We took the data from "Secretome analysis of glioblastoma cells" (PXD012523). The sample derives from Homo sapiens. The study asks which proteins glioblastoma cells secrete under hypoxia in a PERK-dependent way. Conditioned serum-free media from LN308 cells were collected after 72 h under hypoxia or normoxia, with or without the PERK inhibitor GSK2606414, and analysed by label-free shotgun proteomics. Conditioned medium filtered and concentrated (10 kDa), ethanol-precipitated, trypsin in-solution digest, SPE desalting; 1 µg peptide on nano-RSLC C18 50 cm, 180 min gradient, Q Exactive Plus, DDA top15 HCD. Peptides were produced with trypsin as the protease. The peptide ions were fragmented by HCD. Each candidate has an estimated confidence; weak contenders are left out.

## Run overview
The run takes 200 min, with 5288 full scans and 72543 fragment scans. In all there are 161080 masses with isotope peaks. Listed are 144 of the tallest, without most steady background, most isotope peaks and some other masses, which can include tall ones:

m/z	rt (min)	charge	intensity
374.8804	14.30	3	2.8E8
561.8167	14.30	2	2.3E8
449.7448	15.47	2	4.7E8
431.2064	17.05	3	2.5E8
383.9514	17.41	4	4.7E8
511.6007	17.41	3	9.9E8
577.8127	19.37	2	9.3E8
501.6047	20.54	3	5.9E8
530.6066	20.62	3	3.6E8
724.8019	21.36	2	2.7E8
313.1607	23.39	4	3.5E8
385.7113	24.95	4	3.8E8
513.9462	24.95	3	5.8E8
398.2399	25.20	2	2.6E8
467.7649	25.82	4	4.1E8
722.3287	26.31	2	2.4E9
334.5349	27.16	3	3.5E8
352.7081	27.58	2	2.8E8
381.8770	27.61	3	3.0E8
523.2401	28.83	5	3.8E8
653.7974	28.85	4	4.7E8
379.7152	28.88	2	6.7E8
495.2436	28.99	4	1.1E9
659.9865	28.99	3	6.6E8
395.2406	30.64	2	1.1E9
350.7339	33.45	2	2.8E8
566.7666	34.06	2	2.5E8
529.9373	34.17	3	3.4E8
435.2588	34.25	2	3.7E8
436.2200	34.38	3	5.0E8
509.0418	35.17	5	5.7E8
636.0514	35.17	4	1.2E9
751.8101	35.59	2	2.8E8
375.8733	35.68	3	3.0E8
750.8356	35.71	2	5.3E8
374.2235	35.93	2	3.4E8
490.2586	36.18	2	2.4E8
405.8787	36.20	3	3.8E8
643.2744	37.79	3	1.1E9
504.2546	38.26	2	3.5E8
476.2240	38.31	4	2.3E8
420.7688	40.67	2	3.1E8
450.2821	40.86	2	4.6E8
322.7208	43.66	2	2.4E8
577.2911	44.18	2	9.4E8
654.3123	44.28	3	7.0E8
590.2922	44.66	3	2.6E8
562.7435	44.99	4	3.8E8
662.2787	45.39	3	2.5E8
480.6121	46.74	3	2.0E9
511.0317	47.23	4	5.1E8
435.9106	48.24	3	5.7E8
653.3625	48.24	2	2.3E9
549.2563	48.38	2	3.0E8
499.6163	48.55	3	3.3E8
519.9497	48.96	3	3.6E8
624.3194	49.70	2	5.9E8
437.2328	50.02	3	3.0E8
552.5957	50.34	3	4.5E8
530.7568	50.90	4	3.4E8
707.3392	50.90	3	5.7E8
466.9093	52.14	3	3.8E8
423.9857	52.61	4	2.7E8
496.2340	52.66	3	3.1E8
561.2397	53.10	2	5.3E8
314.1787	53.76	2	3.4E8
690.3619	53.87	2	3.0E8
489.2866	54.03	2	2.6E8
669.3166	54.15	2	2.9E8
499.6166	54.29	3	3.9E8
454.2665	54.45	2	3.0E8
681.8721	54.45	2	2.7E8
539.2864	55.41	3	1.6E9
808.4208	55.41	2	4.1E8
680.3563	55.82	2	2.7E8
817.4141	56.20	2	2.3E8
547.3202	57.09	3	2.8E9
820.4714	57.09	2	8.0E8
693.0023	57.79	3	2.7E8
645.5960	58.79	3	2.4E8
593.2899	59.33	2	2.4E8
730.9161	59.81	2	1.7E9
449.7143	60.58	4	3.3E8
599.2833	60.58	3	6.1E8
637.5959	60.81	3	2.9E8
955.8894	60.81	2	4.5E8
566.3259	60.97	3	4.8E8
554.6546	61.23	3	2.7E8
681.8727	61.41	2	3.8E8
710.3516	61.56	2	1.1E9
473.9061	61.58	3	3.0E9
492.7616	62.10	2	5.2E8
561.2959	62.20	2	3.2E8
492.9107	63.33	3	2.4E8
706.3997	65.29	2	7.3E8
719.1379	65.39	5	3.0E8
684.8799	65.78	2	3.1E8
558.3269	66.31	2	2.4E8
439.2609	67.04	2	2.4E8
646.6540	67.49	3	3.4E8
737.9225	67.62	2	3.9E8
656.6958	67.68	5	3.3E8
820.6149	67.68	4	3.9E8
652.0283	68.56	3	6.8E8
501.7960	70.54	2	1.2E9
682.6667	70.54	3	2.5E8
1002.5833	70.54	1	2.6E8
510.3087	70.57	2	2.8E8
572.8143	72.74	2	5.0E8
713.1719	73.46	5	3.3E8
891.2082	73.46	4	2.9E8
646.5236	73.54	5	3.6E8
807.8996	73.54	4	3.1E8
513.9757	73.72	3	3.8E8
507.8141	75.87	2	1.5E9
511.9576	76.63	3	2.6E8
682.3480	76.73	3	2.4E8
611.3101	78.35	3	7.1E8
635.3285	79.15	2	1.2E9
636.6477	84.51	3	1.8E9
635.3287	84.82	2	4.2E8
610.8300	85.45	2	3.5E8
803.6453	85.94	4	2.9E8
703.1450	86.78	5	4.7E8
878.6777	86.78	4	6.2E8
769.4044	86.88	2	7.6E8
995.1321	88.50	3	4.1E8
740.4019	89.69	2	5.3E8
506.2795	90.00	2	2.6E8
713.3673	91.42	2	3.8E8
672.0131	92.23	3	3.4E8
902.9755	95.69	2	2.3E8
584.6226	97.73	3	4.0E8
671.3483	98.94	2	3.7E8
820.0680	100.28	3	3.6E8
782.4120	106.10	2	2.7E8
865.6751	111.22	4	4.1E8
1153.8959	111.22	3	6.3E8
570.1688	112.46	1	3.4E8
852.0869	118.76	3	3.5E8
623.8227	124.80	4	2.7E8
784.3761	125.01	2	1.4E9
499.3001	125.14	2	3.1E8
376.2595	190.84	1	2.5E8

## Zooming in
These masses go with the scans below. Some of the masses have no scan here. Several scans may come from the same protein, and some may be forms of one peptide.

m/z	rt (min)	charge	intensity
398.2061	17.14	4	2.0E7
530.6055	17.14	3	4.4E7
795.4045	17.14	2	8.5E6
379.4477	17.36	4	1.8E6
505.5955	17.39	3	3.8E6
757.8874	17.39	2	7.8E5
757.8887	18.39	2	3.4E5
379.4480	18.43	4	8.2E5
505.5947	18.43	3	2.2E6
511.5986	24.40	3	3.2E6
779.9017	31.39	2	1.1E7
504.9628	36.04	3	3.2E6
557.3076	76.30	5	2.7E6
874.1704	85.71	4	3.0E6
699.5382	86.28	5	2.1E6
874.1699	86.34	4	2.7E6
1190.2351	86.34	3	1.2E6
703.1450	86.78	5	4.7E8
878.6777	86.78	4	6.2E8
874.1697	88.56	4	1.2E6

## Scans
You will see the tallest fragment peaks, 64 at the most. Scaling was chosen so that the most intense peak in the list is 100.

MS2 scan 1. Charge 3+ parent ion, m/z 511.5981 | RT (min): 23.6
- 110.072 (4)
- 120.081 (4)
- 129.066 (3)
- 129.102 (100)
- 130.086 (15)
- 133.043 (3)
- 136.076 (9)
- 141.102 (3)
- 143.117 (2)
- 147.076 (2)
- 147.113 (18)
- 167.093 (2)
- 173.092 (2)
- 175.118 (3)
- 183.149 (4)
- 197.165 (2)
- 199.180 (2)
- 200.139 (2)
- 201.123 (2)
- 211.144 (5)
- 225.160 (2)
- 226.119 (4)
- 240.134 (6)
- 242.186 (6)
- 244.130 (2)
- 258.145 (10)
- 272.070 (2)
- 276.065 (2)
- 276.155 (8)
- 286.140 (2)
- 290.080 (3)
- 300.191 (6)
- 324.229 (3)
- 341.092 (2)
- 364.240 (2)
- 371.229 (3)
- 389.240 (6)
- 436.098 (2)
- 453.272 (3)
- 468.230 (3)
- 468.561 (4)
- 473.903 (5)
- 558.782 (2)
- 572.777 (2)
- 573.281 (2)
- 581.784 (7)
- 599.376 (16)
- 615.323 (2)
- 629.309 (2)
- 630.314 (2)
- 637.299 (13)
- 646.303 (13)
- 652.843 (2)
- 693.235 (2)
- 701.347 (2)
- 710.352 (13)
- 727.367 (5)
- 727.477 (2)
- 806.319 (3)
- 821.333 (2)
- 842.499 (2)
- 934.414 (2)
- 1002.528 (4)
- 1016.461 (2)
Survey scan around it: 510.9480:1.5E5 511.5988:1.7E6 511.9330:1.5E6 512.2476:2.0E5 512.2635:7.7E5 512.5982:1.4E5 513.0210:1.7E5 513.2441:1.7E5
Matches: {"LKEC(cam)C(cam)DKPLLEK": "99%"}
Protein: Albumin (ALB, P02769, Bos taurus), a common contaminant
Ions assigned:
  147.11 y1 +K
  276.16 y2 +E
  389.24 y3 +L
  599.38 y5 +PL
  300.19 y5++
  727.48 y6 +K
  364.24 y6++
  842.50 y7 +D
  1002.53 y8 +C(cam)
  581.78 y9++ +C(cam)
  646.30 y10++ +E
  710.35 y11++ +K
  473.90 y11+++
  242.19 b2 +LK
  371.23 b3 +E
  806.32 b6 +C(cam)C(cam)D
  934.41 b7 +K
  572.78 b9++ +PL
  129.10 y1-H2O
  130.09 y1-NH3
  258.15 y2-H2O
  637.30 y10-H2O++
  701.35 y11-H2O++
  225.16 b2-NH3
  183.15 internal PL-CO
  211.14 internal PL
  244.13 internal DK
  272.07 internal EC(cam)-H2O
  276.07 internal C(cam)D
  290.08 internal EC(cam)
  324.23 internal PLL
  436.10 internal C(cam)C(cam)D
  453.27 internal PLLE
  133.04 immonium C(cam)
  573.28 b9++ iso1

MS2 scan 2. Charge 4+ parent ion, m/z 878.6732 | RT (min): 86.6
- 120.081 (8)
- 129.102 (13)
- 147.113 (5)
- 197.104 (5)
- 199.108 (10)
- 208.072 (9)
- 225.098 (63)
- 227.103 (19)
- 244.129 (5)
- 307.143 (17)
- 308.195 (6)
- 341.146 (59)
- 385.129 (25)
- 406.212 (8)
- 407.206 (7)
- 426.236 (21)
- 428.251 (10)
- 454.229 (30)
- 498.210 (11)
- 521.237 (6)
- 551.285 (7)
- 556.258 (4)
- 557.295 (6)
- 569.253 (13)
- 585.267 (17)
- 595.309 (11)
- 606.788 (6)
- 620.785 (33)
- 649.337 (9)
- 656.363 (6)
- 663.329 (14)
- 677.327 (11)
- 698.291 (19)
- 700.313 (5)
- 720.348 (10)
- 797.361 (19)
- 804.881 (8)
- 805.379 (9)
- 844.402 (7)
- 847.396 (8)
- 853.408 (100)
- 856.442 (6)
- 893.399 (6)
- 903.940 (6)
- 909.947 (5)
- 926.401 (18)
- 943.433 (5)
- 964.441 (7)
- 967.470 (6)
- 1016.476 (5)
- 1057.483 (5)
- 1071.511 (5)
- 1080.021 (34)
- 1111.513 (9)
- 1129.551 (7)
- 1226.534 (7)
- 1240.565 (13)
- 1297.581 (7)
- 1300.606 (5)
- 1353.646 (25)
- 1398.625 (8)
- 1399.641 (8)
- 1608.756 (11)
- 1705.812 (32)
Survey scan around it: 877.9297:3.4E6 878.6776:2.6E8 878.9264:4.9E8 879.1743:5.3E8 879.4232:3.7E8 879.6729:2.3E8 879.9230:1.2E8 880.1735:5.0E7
Matches: {"SHC(cam)IAEVEKDAIPENLPPLTADFAEDKDVC(cam)K": "99%"}
Protein: Albumin (ALB, P02769, Bos taurus), a common contaminant
Ions assigned:
  147.11 y1 +K
  307.14 y2 +C(cam)
  406.21 y3 +V
  521.24 y4 +D
  649.34 y5 +K
  893.40 y7 +ED
  964.44 y8 +A
  1111.51 y9 +F
  556.26 y9++
  1226.53 y10 +D
  1297.58 y11 +A
  1398.63 y12 +T
  1608.76 y14 +PL
  804.88 y14++
  1705.81 y15 +P
  853.41 y15++
  909.95 y16++ +L
  1080.02 y19++ +PEN
  720.35 y19+++
  225.10 b2 +SH
  385.13 b3 +C(cam)
  498.21 b4 +I
  569.25 b5 +A
  698.29 b6 +E
  797.36 b7 +V
  926.40 b8 +E
  585.27 b10++ +KD
  1240.57 b11 +A
  620.79 b11++
  1353.65 b12 +I
  677.33 b12++
  847.40 b15++ +PEN
  903.94 b16++ +L
  129.10 y1-H2O
  844.40 y15-H2O++
  1071.51 y19-NH3++
  197.10 a2
  199.11 internal PE-CO
  227.10 internal PE
  244.13 internal KD
  308.20 internal LPP
  341.15 internal PEN
  428.25 internal KDAI
  454.23 internal IPEN
  551.29 internal PENLP
  595.31 internal PPLTAD
  120.08 immonium F
  805.38 y14++ iso1

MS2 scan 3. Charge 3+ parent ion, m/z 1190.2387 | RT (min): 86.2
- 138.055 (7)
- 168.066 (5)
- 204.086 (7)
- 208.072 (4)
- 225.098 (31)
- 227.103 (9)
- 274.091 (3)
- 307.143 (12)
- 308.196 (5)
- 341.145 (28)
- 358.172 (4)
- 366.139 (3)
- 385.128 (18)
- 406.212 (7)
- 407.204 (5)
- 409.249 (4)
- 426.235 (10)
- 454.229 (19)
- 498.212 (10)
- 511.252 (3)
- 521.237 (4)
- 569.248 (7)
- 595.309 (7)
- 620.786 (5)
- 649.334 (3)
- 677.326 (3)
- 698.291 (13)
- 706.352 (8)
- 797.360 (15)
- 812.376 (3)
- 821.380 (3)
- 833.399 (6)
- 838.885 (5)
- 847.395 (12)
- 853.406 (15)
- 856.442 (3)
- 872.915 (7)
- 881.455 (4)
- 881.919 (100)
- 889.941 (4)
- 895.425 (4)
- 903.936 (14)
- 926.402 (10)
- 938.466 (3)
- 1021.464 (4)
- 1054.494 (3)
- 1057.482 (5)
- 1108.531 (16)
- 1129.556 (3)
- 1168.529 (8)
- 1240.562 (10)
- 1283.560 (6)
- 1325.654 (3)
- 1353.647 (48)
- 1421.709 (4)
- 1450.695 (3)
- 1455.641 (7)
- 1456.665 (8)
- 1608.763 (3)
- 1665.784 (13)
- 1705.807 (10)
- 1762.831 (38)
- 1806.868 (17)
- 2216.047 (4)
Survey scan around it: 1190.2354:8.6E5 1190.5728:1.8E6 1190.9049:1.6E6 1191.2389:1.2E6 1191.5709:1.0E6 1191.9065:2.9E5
Compared with scan 2, the neutral mass is about 57.03 Da heavier. The peaks in common include that scan's b11++, b12, b12++, b15++, b16++, y2, y3 and y4. Shifted by that mass: that scan's y5 to 706.35, y8 to 1021.46, y9 to 1168.53, y10 to 1283.56, y12 to 1455.64.
Matches: {"SHC(cam)IAEVEKDAIPENLPPLTADFAEDK(cam)DVC(cam)K": "60%", "SHC(cam)IAEVEKDAIPENLPPLTADFAED(cam)KDVC(cam)K": "10%", "other": "30%"}
The peaks do not settle the modification site.
Protein: Albumin (ALB, P02769, Bos taurus), a common contaminant, if the peptide is right
Ions assigned (best match):
  307.14 y2 +C(cam)K
  406.21 y3 +V
  521.24 y4 +D
  706.35 y5 +K(cam)
  821.38 y6 +D
  1021.46 y8 +AE
  1168.53 y9 +F
  1283.56 y10 +D
  1455.64 y12 +TA
  1665.78 y14 +PL
  833.40 y14++
  1762.83 y15 +P
  881.92 y15++
  938.47 y16++ +L
  2216.05 y19 +PEN
  1108.53 y19++
  225.10 b2 +SH
  385.13 b3 +C(cam)
  498.21 b4 +I
  569.25 b5 +A
  698.29 b6 +E
  797.36 b7 +V
  926.40 b8 +E
  1054.49 b9 +K
  1240.56 b11 +DA
  620.79 b11++
  1353.65 b12 +I
  677.33 b12++
  1450.70 b13 +P
  847.40 b15++ +EN
  1806.87 b16 +L
  903.94 b16++
  872.92 y15-H2O++
  838.89 b15-NH3++
  895.43 b16-NH3++
  1325.65 a12
  227.10 internal PE
  308.20 internal LPP
  341.15 internal PEN
  454.23 internal IPEN
  595.31 internal PPLTAD

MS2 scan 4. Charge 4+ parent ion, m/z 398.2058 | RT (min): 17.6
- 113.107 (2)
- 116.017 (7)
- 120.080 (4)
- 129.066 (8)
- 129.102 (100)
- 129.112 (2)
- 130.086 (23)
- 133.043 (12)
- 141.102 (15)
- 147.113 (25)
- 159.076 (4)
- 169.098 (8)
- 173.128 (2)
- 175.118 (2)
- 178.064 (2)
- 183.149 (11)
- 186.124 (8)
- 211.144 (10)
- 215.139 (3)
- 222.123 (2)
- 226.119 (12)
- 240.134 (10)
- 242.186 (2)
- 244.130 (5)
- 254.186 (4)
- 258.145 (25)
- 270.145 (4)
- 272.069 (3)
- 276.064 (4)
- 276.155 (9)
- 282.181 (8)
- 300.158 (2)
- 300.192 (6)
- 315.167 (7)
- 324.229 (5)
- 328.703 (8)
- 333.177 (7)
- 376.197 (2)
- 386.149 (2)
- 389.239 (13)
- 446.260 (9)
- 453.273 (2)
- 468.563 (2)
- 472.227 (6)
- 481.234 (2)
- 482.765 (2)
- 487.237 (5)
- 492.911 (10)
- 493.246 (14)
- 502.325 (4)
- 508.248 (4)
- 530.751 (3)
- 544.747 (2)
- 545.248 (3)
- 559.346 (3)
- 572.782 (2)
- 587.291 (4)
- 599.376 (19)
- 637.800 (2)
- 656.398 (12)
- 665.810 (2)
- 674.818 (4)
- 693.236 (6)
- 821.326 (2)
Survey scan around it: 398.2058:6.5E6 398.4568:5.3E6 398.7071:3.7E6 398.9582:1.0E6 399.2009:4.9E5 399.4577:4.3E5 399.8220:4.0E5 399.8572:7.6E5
Matches: {"(cam)-LKEC(cam)C(cam)DKPLLEK": "40%", "LKEC(cam)C(cam)DK(cam)PLLEK": "20%", "LKE(cam)C(cam)C(cam)DKPLLEK": "5%", "other": "35%"}
The peaks do not settle the modification site.
Protein: Albumin (ALB, P02769, Bos taurus), a common contaminant, if the peptide is right
Ions assigned (best match):
  147.11 y1 +K
  276.16 y2 +E
  389.24 y3 +L
  502.33 y4 +L
  599.38 y5 +P
  300.19 y5++
  544.75 b8++
  129.10 y1-H2O
  130.09 y1-NH3
  258.15 y2-H2O
  572.78 y9-H2O++
  282.18 b2-NH3
  141.10 b2-H2O++
  324.23 internal PLL
  453.27 internal PLLE
  133.04 immonium C(cam)

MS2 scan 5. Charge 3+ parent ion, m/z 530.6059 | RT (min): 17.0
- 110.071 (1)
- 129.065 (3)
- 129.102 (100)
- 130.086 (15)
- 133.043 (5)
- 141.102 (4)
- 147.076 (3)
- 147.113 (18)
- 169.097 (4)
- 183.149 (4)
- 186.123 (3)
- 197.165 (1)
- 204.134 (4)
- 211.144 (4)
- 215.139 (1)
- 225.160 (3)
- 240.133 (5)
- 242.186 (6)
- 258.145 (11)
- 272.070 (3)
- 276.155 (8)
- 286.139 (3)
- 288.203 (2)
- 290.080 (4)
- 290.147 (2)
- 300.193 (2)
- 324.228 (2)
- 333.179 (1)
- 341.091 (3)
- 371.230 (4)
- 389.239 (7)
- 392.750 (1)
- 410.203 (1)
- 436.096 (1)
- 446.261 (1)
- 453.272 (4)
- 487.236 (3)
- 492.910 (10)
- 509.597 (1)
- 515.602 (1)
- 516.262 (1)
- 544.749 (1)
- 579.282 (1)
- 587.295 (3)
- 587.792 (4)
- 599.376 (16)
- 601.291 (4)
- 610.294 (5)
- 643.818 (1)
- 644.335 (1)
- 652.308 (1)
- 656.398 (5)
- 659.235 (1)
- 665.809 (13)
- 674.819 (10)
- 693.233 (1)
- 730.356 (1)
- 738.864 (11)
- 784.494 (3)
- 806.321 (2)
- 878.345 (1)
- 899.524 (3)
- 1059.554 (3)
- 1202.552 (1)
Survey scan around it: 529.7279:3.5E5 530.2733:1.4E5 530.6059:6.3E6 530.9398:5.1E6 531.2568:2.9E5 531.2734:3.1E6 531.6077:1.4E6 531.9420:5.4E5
Against scan 1, the neutral mass is about 57.02 Da heavier. The peaks in common include that scan's b2, b3, b6, y1, y2, y3, y5 and y5++. Shifted by that mass, divided by the ion's charge: that scan's b9++ to 601.29, y6 to 784.49, y6++ to 392.75, y7 to 899.52, y8 to 1059.55.
Matches: {"LKEC(cam)C(cam)DK(cam)PLLEK": "90%"}
Protein: Albumin (ALB, P02769, Bos taurus), a common contaminant
Ions assigned:
  147.11 y1 +K
  276.16 y2 +E
  389.24 y3 +L
  599.38 y5 +PL
  300.19 y5++
  784.49 y6 +K(cam)
  392.75 y6++
  899.52 y7 +D
  1059.55 y8 +C(cam)
  610.29 y9++ +C(cam)
  674.82 y10++ +E
  738.86 y11++ +K
  492.91 y11+++
  242.19 b2 +LK
  371.23 b3 +E
  806.32 b6 +C(cam)C(cam)D
  544.75 b8++ +K(cam)P
  601.29 b9++ +L
  129.10 y1-H2O
  130.09 y1-NH3
  258.15 y2-H2O
  1202.55 y9-NH3
  665.81 y10-H2O++
  730.36 y11-NH3++
  225.16 b2-NH3
  183.15 internal PL-CO
  211.14 internal PL
  272.07 internal EC(cam)-H2O
  290.08 internal EC(cam)
  324.23 internal PLL
  436.10 internal C(cam)C(cam)D
  453.27 internal PLLE
  133.04 immonium C(cam)

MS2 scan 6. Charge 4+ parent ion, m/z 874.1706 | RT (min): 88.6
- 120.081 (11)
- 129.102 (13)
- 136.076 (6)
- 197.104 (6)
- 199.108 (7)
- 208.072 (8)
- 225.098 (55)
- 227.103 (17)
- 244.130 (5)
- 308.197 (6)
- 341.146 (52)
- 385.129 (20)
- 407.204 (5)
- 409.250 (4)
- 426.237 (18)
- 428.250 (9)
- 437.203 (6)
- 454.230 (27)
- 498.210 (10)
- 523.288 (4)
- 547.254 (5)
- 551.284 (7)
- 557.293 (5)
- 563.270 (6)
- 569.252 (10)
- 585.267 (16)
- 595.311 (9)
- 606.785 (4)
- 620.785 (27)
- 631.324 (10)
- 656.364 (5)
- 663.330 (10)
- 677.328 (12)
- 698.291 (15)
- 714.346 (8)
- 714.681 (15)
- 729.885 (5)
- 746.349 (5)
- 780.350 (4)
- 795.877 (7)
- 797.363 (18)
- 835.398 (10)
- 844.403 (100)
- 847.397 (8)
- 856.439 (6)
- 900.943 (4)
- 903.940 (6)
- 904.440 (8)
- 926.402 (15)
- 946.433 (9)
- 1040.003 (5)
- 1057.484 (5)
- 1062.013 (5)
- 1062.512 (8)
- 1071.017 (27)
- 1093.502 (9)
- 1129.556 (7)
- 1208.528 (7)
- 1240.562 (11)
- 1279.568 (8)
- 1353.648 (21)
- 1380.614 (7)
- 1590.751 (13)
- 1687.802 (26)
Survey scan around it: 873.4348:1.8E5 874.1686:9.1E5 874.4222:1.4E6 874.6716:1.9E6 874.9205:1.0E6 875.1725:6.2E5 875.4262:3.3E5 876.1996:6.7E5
Against scan 2, the neutral mass is about 18.01 Da lighter. The peaks in common include that scan's b8, b10++, b11, b11++, b12, b12++, b15++ and b16++. Shifted by that mass, divided by the ion's charge: that scan's y5 to 631.32, y8 to 946.43, y9 to 1093.50, y9++ to 547.25, y10 to 1208.53.
Matches: {"SHC(cam)IAEVEKDAIPENLPPLTADFAEDKD(-h2o)VC(cam)K": "75%", "SHC(cam)IAEVEKDAIPENLPPLTADFAED(-h2o)KDVC(cam)K": "10%"}
The peaks do not settle the modification site.
Protein: Albumin (ALB, P02769, Bos taurus), a common contaminant
Ions assigned (best match):
  631.32 y5
  746.35 y6 +D
  946.43 y8 +AE
  1093.50 y9 +F
  547.25 y9++
  1208.53 y10 +D
  1279.57 y11 +A
  1380.61 y12 +T
  1590.75 y14 +PL
  795.88 y14++
  1687.80 y15 +P
  844.40 y15++
  563.27 y15+++
  900.94 y16++ +L
  1071.02 y19++ +PEN
  714.35 y19+++
  225.10 b2 +SH
  385.13 b3 +C(cam)
  498.21 b4 +I
  569.25 b5 +A
  698.29 b6 +E
  797.36 b7 +V
  926.40 b8 +E
  585.27 b10++ +KD
  1240.56 b11 +A
  620.79 b11++
  1353.65 b12 +I
  677.33 b12++
  847.40 b15++ +PEN
  903.94 b16++ +L
  129.10 y1-H2O
  835.40 y15-H2O++
  1062.01 y19-H2O++
  1062.51 y19-NH3++
  197.10 a2
  199.11 internal PE-CO
  227.10 internal PE
  244.13 internal KD
  308.20 internal LPP
  341.15 internal PEN
  428.25 internal KDAI
  454.23 internal IPEN
  551.28 internal PENLP
  595.31 internal PPLTAD
  120.08 immonium F
  714.68 y19+++ iso1
  904.44 b16++ iso1

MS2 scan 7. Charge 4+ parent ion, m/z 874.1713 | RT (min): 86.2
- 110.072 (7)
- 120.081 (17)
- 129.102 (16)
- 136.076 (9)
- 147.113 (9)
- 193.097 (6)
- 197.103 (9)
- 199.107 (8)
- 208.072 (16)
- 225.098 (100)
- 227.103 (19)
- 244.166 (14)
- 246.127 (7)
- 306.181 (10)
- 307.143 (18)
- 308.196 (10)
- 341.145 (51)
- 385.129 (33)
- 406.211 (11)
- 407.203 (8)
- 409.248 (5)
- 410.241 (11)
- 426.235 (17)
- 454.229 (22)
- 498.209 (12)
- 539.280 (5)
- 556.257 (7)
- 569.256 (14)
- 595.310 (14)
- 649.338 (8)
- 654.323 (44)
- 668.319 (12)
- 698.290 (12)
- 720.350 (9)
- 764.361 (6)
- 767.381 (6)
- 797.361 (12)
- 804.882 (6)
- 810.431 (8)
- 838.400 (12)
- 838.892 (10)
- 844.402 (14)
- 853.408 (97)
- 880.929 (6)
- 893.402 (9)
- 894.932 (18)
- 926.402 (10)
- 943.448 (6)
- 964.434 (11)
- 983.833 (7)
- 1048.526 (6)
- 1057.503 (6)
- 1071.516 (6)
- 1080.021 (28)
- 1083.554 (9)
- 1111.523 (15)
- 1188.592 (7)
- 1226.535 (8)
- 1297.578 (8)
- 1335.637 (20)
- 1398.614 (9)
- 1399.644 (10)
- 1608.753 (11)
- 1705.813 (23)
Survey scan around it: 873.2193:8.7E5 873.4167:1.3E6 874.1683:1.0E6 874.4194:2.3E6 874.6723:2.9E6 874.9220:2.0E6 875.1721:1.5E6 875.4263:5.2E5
Compared with scan 2, the neutral mass is about 18.01 Da lighter. Recurring here: that scan's y11, y12, y14, y14++, y15, y15++, y19++ and y19+++. Moved by the same mass, divided by the ion's charge: that scan's b12 to 1335.64, b12++ to 668.32, b15++ to 838.40, b16++ to 894.93.
Matches: {"SHC(cam)IAEVEKD(-h2o)AIPENLPPLTADFAEDKDVC(cam)K": "85%", "other": "15%"}
Protein: Albumin (ALB, P02769, Bos taurus), a common contaminant
Ions assigned:
  147.11 y1 +K
  307.14 y2 +C(cam)
  406.21 y3 +V
  649.34 y5 +KD
  764.36 y6 +D
  893.40 y7 +E
  964.43 y8 +A
  556.26 y9++ +F
  1226.54 y10 +D
  1297.58 y11 +A
  1398.61 y12 +T
  1608.75 y14 +PL
  804.88 y14++
  1705.81 y15 +P
  853.41 y15++
  1080.02 y19++
  720.35 y19+++
  225.10 b2 +SH
  385.13 b3 +C(cam)
  498.21 b4 +I
  569.26 b5 +A
  698.29 b6 +E
  797.36 b7 +V
  926.40 b8 +E
  1335.64 b12
  668.32 b12++
  838.40 b15++ +PEN
  894.93 b16++ +L
  943.45 b17++ +P
  1048.53 b19++ +PL
  129.10 y1-H2O
  844.40 y15-H2O++
  1071.52 y19-NH3++
  197.10 a2
  199.11 internal PE-CO
  227.10 internal PE
  308.20 internal LPP
  341.15 internal PEN
  410.24 internal KD(-h2o)AI
  454.23 internal VEKD(-h2o)
  595.31 internal PPLTAD
  110.07 immonium H
  120.08 immonium F

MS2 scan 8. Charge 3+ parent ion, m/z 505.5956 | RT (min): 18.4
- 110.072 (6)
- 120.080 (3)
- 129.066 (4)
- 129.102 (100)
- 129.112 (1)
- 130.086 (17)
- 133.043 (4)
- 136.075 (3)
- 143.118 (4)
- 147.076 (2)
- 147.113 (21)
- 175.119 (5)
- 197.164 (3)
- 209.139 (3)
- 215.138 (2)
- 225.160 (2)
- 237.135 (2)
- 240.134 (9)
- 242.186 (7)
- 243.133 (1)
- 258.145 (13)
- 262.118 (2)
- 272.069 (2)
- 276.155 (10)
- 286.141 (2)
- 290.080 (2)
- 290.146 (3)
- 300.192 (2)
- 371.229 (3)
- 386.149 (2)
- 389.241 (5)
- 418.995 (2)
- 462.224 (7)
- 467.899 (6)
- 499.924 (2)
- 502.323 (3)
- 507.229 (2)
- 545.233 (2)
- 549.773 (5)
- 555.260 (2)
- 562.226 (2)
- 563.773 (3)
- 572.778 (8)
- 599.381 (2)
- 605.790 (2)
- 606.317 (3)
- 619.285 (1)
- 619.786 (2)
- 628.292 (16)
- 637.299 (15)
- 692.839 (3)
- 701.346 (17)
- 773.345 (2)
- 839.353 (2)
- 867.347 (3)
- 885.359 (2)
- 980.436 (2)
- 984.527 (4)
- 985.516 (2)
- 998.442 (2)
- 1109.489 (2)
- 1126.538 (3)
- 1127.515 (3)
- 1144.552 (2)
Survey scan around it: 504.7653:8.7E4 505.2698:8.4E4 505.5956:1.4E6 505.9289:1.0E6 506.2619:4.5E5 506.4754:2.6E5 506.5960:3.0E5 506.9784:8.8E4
Compared with scan 1, this peptide measures about 18.01 Da lighter. The peaks in common include that scan's b2, b3, y1, y2, y3, y5 and y5++. Moved by the same mass, divided by the ion's charge: that scan's b9++ to 563.77, y8 to 984.53, y9++ to 572.78, y10++ to 637.30, y11++ to 701.35.
Matches: {"LKEC(cam)C(cam)D(-h2o)KPLLEK": "90%"}
Protein: Albumin (ALB, P02769, Bos taurus), a common contaminant
Ions assigned:
  147.11 y1 +K
  276.16 y2 +E
  389.24 y3 +L
  502.32 y4 +L
  599.38 y5 +P
  300.19 y5++
  984.53 y8 +C(cam)D(-h2o)K
  1144.55 y9 +C(cam)
  572.78 y9++
  637.30 y10++ +E
  701.35 y11++ +K
  467.90 y11+++
  242.19 b2 +LK
  371.23 b3 +E
  507.23 b8++
  1126.54 b9 +L
  563.77 b9++
  129.10 y1-H2O
  130.09 y1-NH3
  258.15 y2-H2O
  1127.52 y9-NH3
  628.29 y10-H2O++
  692.84 y11-NH3++
  225.16 b2-NH3
  555.26 b9-NH3++
  499.92 precursor-NH3+++
  215.14 internal LE-CO
  243.13 internal LE
  272.07 internal EC(cam)-H2O
  290.08 internal EC(cam)
  386.15 internal C(cam)D(-h2o)K
  133.04 immonium C(cam)

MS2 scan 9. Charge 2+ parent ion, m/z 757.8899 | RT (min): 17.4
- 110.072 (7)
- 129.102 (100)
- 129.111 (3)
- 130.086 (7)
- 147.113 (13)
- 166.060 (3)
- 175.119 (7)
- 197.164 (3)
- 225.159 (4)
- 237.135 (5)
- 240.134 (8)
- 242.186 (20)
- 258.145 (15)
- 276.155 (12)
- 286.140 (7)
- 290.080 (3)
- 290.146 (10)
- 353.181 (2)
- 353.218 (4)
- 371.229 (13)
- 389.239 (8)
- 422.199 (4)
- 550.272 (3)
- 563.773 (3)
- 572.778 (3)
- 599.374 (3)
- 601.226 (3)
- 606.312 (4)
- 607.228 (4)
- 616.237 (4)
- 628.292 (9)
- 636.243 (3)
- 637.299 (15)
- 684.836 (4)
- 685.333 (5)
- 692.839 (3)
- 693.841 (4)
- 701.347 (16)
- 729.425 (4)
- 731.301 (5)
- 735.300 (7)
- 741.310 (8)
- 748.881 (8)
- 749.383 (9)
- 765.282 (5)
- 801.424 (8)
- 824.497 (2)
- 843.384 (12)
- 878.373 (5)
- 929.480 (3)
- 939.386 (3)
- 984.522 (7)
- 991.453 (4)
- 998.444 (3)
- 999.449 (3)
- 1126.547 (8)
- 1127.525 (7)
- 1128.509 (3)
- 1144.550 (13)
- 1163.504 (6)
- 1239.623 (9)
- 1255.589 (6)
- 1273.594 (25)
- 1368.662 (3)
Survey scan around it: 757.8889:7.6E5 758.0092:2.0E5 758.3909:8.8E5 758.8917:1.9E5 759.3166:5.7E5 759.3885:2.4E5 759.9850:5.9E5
The same neutral mass as scan 8, at another charge. Shared peaks include that scan's y2, y3, y5, y8, y9, y9++, y10++ and y11++.
Matches: {"LKEC(cam)C(cam)D(-h2o)KPLLEK": "90%"}
Protein: Albumin (ALB, P02769, Bos taurus), a common contaminant
Ions assigned:
  147.11 y1 +K
  276.16 y2 +E
  389.24 y3 +L
  599.37 y5 +PL
  984.52 y8 +C(cam)D(-h2o)K
  1144.55 y9 +C(cam)
  572.78 y9++
  1273.59 y10 +E
  637.30 y10++
  701.35 y11++ +K
  242.19 b2 +LK
  371.23 b3 +E
  1126.55 b9
  563.77 b9++
  1239.62 b10 +L
  1368.66 b11 +E
  684.84 b11++
  129.10 y1-H2O
  130.09 y1-NH3
  258.15 y2-H2O
  1127.53 y9-NH3
  1255.59 y10-H2O
  628.29 y10-H2O++
  692.84 y11-NH3++
  225.16 b2-NH3
  353.22 b3-H2O
  748.88 precursor-H2O++
  290.08 internal EC(cam)
  685.33 b11++ iso1
  749.38 precursor-H2O++ iso1

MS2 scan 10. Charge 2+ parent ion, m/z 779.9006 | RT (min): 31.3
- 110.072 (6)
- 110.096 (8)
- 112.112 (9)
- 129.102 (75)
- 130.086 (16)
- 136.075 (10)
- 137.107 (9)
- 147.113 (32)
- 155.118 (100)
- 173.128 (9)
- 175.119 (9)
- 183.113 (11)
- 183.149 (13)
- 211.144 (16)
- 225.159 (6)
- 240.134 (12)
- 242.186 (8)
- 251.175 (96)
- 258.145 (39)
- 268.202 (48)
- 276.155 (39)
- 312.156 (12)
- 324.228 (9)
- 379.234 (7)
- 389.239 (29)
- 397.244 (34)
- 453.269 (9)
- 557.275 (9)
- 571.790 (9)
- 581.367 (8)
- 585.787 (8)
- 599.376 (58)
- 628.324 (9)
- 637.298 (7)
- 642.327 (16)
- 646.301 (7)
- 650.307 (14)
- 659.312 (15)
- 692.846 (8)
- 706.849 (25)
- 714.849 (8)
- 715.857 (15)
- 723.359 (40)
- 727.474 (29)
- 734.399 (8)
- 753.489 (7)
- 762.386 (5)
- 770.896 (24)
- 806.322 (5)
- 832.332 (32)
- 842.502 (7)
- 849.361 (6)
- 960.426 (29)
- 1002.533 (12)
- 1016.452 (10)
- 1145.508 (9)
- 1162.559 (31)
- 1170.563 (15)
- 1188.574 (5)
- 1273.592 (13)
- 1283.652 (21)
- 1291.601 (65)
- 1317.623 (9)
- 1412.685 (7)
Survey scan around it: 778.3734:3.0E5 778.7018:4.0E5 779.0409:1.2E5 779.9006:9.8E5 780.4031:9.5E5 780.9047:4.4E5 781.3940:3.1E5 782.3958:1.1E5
Compared with scan 1, this peptide measures about 26.01 Da heavier. Recurring here: that scan's y1, y2, y3, y5, y6, y7, y8 and y10++. Shifted by that mass, divided by the ion's charge: that scan's b2 to 268.20, b3 to 397.24, b6 to 832.33, b7 to 960.43, b9++ to 585.79.
Matches: {"(+26)-LKEC(cam)C(cam)DKPLLEK": "80%", "other": "20%"}
Protein: Albumin (ALB, P02769, Bos taurus), a common contaminant, if the peptide is right
Ions assigned:
  147.11 y1 +K
  276.16 y2 +E
  389.24 y3 +L
  599.38 y5 +PL
  727.47 y6 +K
  842.50 y7 +D
  1002.53 y8 +C(cam)
  1162.56 y9 +C(cam)
  1291.60 y10 +E
  646.30 y10++
  268.20 b2 +(+26)-LK
  397.24 b3 +E
  557.28 b4 +C(cam)
  832.33 b6 +C(cam)D
  960.43 b7 +K
  1170.56 b9 +PL
  585.79 b9++
  1283.65 b10 +L
  642.33 b10++
  1412.69 b11 +E
  706.85 b11++
  129.10 y1-H2O
  130.09 y1-NH3
  258.15 y2-H2O
  581.37 y5-H2O
  1273.59 y10-H2O
  637.30 y10-H2O++
  251.18 b2-NH3
  379.23 b3-H2O
  112.11 a1
  770.90 precursor-H2O++
  183.15 internal PL-CO
  211.14 internal PL
  324.23 internal PLL
  453.27 internal PLLE

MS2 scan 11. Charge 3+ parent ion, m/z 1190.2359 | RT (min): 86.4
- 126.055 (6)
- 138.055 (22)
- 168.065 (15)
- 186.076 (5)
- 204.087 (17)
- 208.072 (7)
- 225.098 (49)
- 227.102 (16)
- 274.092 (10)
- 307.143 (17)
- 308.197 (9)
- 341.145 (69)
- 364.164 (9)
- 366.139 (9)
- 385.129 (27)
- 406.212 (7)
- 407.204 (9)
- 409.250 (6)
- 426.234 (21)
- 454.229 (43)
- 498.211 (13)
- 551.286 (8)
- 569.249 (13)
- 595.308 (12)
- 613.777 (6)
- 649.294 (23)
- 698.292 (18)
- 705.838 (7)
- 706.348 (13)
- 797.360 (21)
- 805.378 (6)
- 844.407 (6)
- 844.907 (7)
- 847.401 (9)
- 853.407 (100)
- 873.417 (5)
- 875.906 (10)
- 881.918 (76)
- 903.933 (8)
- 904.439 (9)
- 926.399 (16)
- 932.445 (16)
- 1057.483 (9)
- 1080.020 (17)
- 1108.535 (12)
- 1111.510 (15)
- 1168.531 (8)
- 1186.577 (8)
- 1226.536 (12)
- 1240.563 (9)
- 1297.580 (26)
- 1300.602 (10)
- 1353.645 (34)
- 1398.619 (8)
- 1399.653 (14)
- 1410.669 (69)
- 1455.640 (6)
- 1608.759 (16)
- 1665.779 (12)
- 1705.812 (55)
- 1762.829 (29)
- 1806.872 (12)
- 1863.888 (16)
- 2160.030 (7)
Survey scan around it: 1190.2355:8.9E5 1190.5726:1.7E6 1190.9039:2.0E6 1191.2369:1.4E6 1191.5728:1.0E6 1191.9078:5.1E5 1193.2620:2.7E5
Matches: {"SHC(cam)IAEVEK(cam)DAIPENLPPLTADFAEDKDVC(cam)K": "40%", "SHC(cam)IAEVEKD(cam)AIPENLPPLTADFAEDKDVC(cam)K": "10%", "other": "50%"}
The peaks do not settle the modification site.
Protein: Albumin (ALB, P02769, Bos taurus), a common contaminant, if the peptide is right
Ions assigned (best match):
  307.14 y2 +C(cam)K
  406.21 y3 +V
  1398.62 y12
  1608.76 y14 +PL
  1705.81 y15 +P
  853.41 y15++
  1080.02 y19++
  225.10 b2 +SH
  385.13 b3 +C(cam)
  498.21 b4 +I
  569.25 b5 +A
  698.29 b6 +E
  797.36 b7 +V
  926.40 b8 +E
  1111.51 b9 +K(cam)
  1226.54 b10 +D
  613.78 b10++
  1297.58 b11 +A
  649.29 b11++
  1410.67 b12 +I
  705.84 b12++
  875.91 b15++ +PEN
  1863.89 b16 +L
  932.45 b16++
  844.41 y15-H2O++
  227.10 internal PE
  308.20 internal LPP
  341.15 internal PEN
  454.23 internal IPEN
  551.29 internal PENLP
  595.31 internal PPLTAD
  844.91 y15-H2O++ iso1

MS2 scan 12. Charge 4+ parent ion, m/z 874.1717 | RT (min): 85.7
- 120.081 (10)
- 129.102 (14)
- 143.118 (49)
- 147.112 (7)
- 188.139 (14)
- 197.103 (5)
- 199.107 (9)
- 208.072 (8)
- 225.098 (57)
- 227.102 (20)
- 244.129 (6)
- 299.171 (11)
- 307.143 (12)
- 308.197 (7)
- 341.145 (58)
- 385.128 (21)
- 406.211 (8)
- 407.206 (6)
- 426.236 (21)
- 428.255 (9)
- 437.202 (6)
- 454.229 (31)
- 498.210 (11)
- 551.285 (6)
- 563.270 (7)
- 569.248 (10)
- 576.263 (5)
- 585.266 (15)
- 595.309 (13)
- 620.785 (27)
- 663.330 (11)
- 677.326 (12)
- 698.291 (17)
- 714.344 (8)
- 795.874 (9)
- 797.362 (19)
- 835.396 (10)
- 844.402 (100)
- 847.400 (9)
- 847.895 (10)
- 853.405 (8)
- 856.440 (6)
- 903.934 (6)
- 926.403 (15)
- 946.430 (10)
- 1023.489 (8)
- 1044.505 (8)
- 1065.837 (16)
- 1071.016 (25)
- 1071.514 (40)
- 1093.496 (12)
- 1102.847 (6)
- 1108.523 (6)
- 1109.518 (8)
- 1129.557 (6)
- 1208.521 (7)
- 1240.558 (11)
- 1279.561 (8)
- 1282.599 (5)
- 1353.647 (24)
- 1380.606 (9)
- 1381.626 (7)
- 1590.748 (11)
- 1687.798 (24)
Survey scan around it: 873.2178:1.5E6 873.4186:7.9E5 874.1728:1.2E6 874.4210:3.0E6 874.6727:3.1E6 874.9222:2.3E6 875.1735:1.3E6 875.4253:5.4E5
Matches: {"SHC(cam)IAEVEKDAIPENLPPLTADFAED(-h2o)KDVC(cam)K": "40%", "SHC(cam)IAEVEKDAIPENLPPLTADFAEDKD(-h2o)VC(cam)K": "40%", "SHC(cam)IAEVEKDAIPENLPPLTADFAE(-h2o)DKDVC(cam)K": "5%"}
The peaks do not settle the modification site.
Protein: Albumin (ALB, P02769, Bos taurus), a common contaminant
Ions assigned (best match):
  147.11 y1 +K
  307.14 y2 +C(cam)
  406.21 y3 +V
  946.43 y8
  1093.50 y9 +F
  1208.52 y10 +D
  1279.56 y11 +A
  1380.61 y12 +T
  1590.75 y14 +PL
  795.87 y14++
  1687.80 y15 +P
  844.40 y15++
  563.27 y15+++
  1071.02 y19++
  714.34 y19+++
  225.10 b2 +SH
  385.13 b3 +C(cam)
  498.21 b4 +I
  569.25 b5 +A
  698.29 b6 +E
  797.36 b7 +V
  926.40 b8 +E
  585.27 b10++ +KD
  1240.56 b11 +A
  620.79 b11++
  1353.65 b12 +I
  677.33 b12++
  847.40 b15++ +PEN
  903.93 b16++ +L
  129.10 y1-H2O
  835.40 y15-H2O++
  576.26 b10-H2O++
  197.10 a2
  199.11 internal PE-CO
  227.10 internal PE
  244.13 internal KD
  308.20 internal LPP
  341.15 internal PEN
  454.23 internal IPEN
  551.29 internal PENLP
  595.31 internal PPLTAD
  120.08 immonium F
  847.90 b15++ iso1
  1071.51 y19++ iso1

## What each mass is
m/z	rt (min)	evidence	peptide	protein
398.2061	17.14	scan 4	(cam)-LKEC(cam)C(cam)DKPLLEK (only a guess)	ALB of Bos taurus, a contaminant, if the peptide is right
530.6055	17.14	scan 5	LKEC(cam)C(cam)DK(cam)PLLEK	ALB of Bos taurus, a contaminant
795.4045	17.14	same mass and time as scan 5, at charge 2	LKEC(cam)C(cam)DK(cam)PLLEK	ALB of Bos taurus, a contaminant
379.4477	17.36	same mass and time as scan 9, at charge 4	LKEC(cam)C(cam)D(-h2o)KPLLEK	ALB of Bos taurus, a contaminant
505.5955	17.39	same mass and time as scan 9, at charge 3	LKEC(cam)C(cam)D(-h2o)KPLLEK	ALB of Bos taurus, a contaminant
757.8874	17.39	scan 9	LKEC(cam)C(cam)D(-h2o)KPLLEK	ALB of Bos taurus, a contaminant
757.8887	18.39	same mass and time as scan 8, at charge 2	LKEC(cam)C(cam)D(-h2o)KPLLEK	ALB of Bos taurus, a contaminant
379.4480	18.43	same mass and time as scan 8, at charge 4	LKEC(cam)C(cam)D(-h2o)KPLLEK	ALB of Bos taurus, a contaminant
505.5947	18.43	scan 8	LKEC(cam)C(cam)D(-h2o)KPLLEK	ALB of Bos taurus, a contaminant
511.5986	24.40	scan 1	LKEC(cam)C(cam)DKPLLEK	ALB of Bos taurus, a contaminant
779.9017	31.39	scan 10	(+26)-LKEC(cam)C(cam)DKPLLEK (uncertain)	ALB of Bos taurus, a contaminant, if the peptide is right
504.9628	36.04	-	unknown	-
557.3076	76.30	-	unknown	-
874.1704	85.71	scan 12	SHC(cam)IAEVEKDAIPENLPPLTADFAED(-h2o)KDVC(cam)K (site uncertain)	ALB of Bos taurus, a contaminant
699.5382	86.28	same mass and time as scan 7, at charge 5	SHC(cam)IAEVEKD(-h2o)AIPENLPPLTADFAEDKDVC(cam)K	ALB of Bos taurus, a contaminant
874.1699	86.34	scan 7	SHC(cam)IAEVEKD(-h2o)AIPENLPPLTADFAEDKDVC(cam)K	ALB of Bos taurus, a contaminant
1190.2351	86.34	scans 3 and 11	SHC(cam)IAEVEKDAIPENLPPLTADFAEDK(cam)DVC(cam)K (uncertain)	ALB of Bos taurus, a contaminant, if the peptide is right
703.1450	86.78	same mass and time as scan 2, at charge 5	SHC(cam)IAEVEKDAIPENLPPLTADFAEDKDVC(cam)K	ALB of Bos taurus, a contaminant
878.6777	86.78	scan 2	SHC(cam)IAEVEKDAIPENLPPLTADFAEDKDVC(cam)K	ALB of Bos taurus, a contaminant
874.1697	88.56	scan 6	SHC(cam)IAEVEKDAIPENLPPLTADFAEDKD(-h2o)VC(cam)K (site uncertain)	ALB of Bos taurus, a contaminant

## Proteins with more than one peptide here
- Scans 1, 2, 5, 6, 7, 8, 9 and 12: 2 peptides of Albumin (ALB, P02769, Bos taurus), a common contaminant. These scans cover residues 298-340 of its 607 residues. Scans 3, 4, 10 and 11 may belong here too.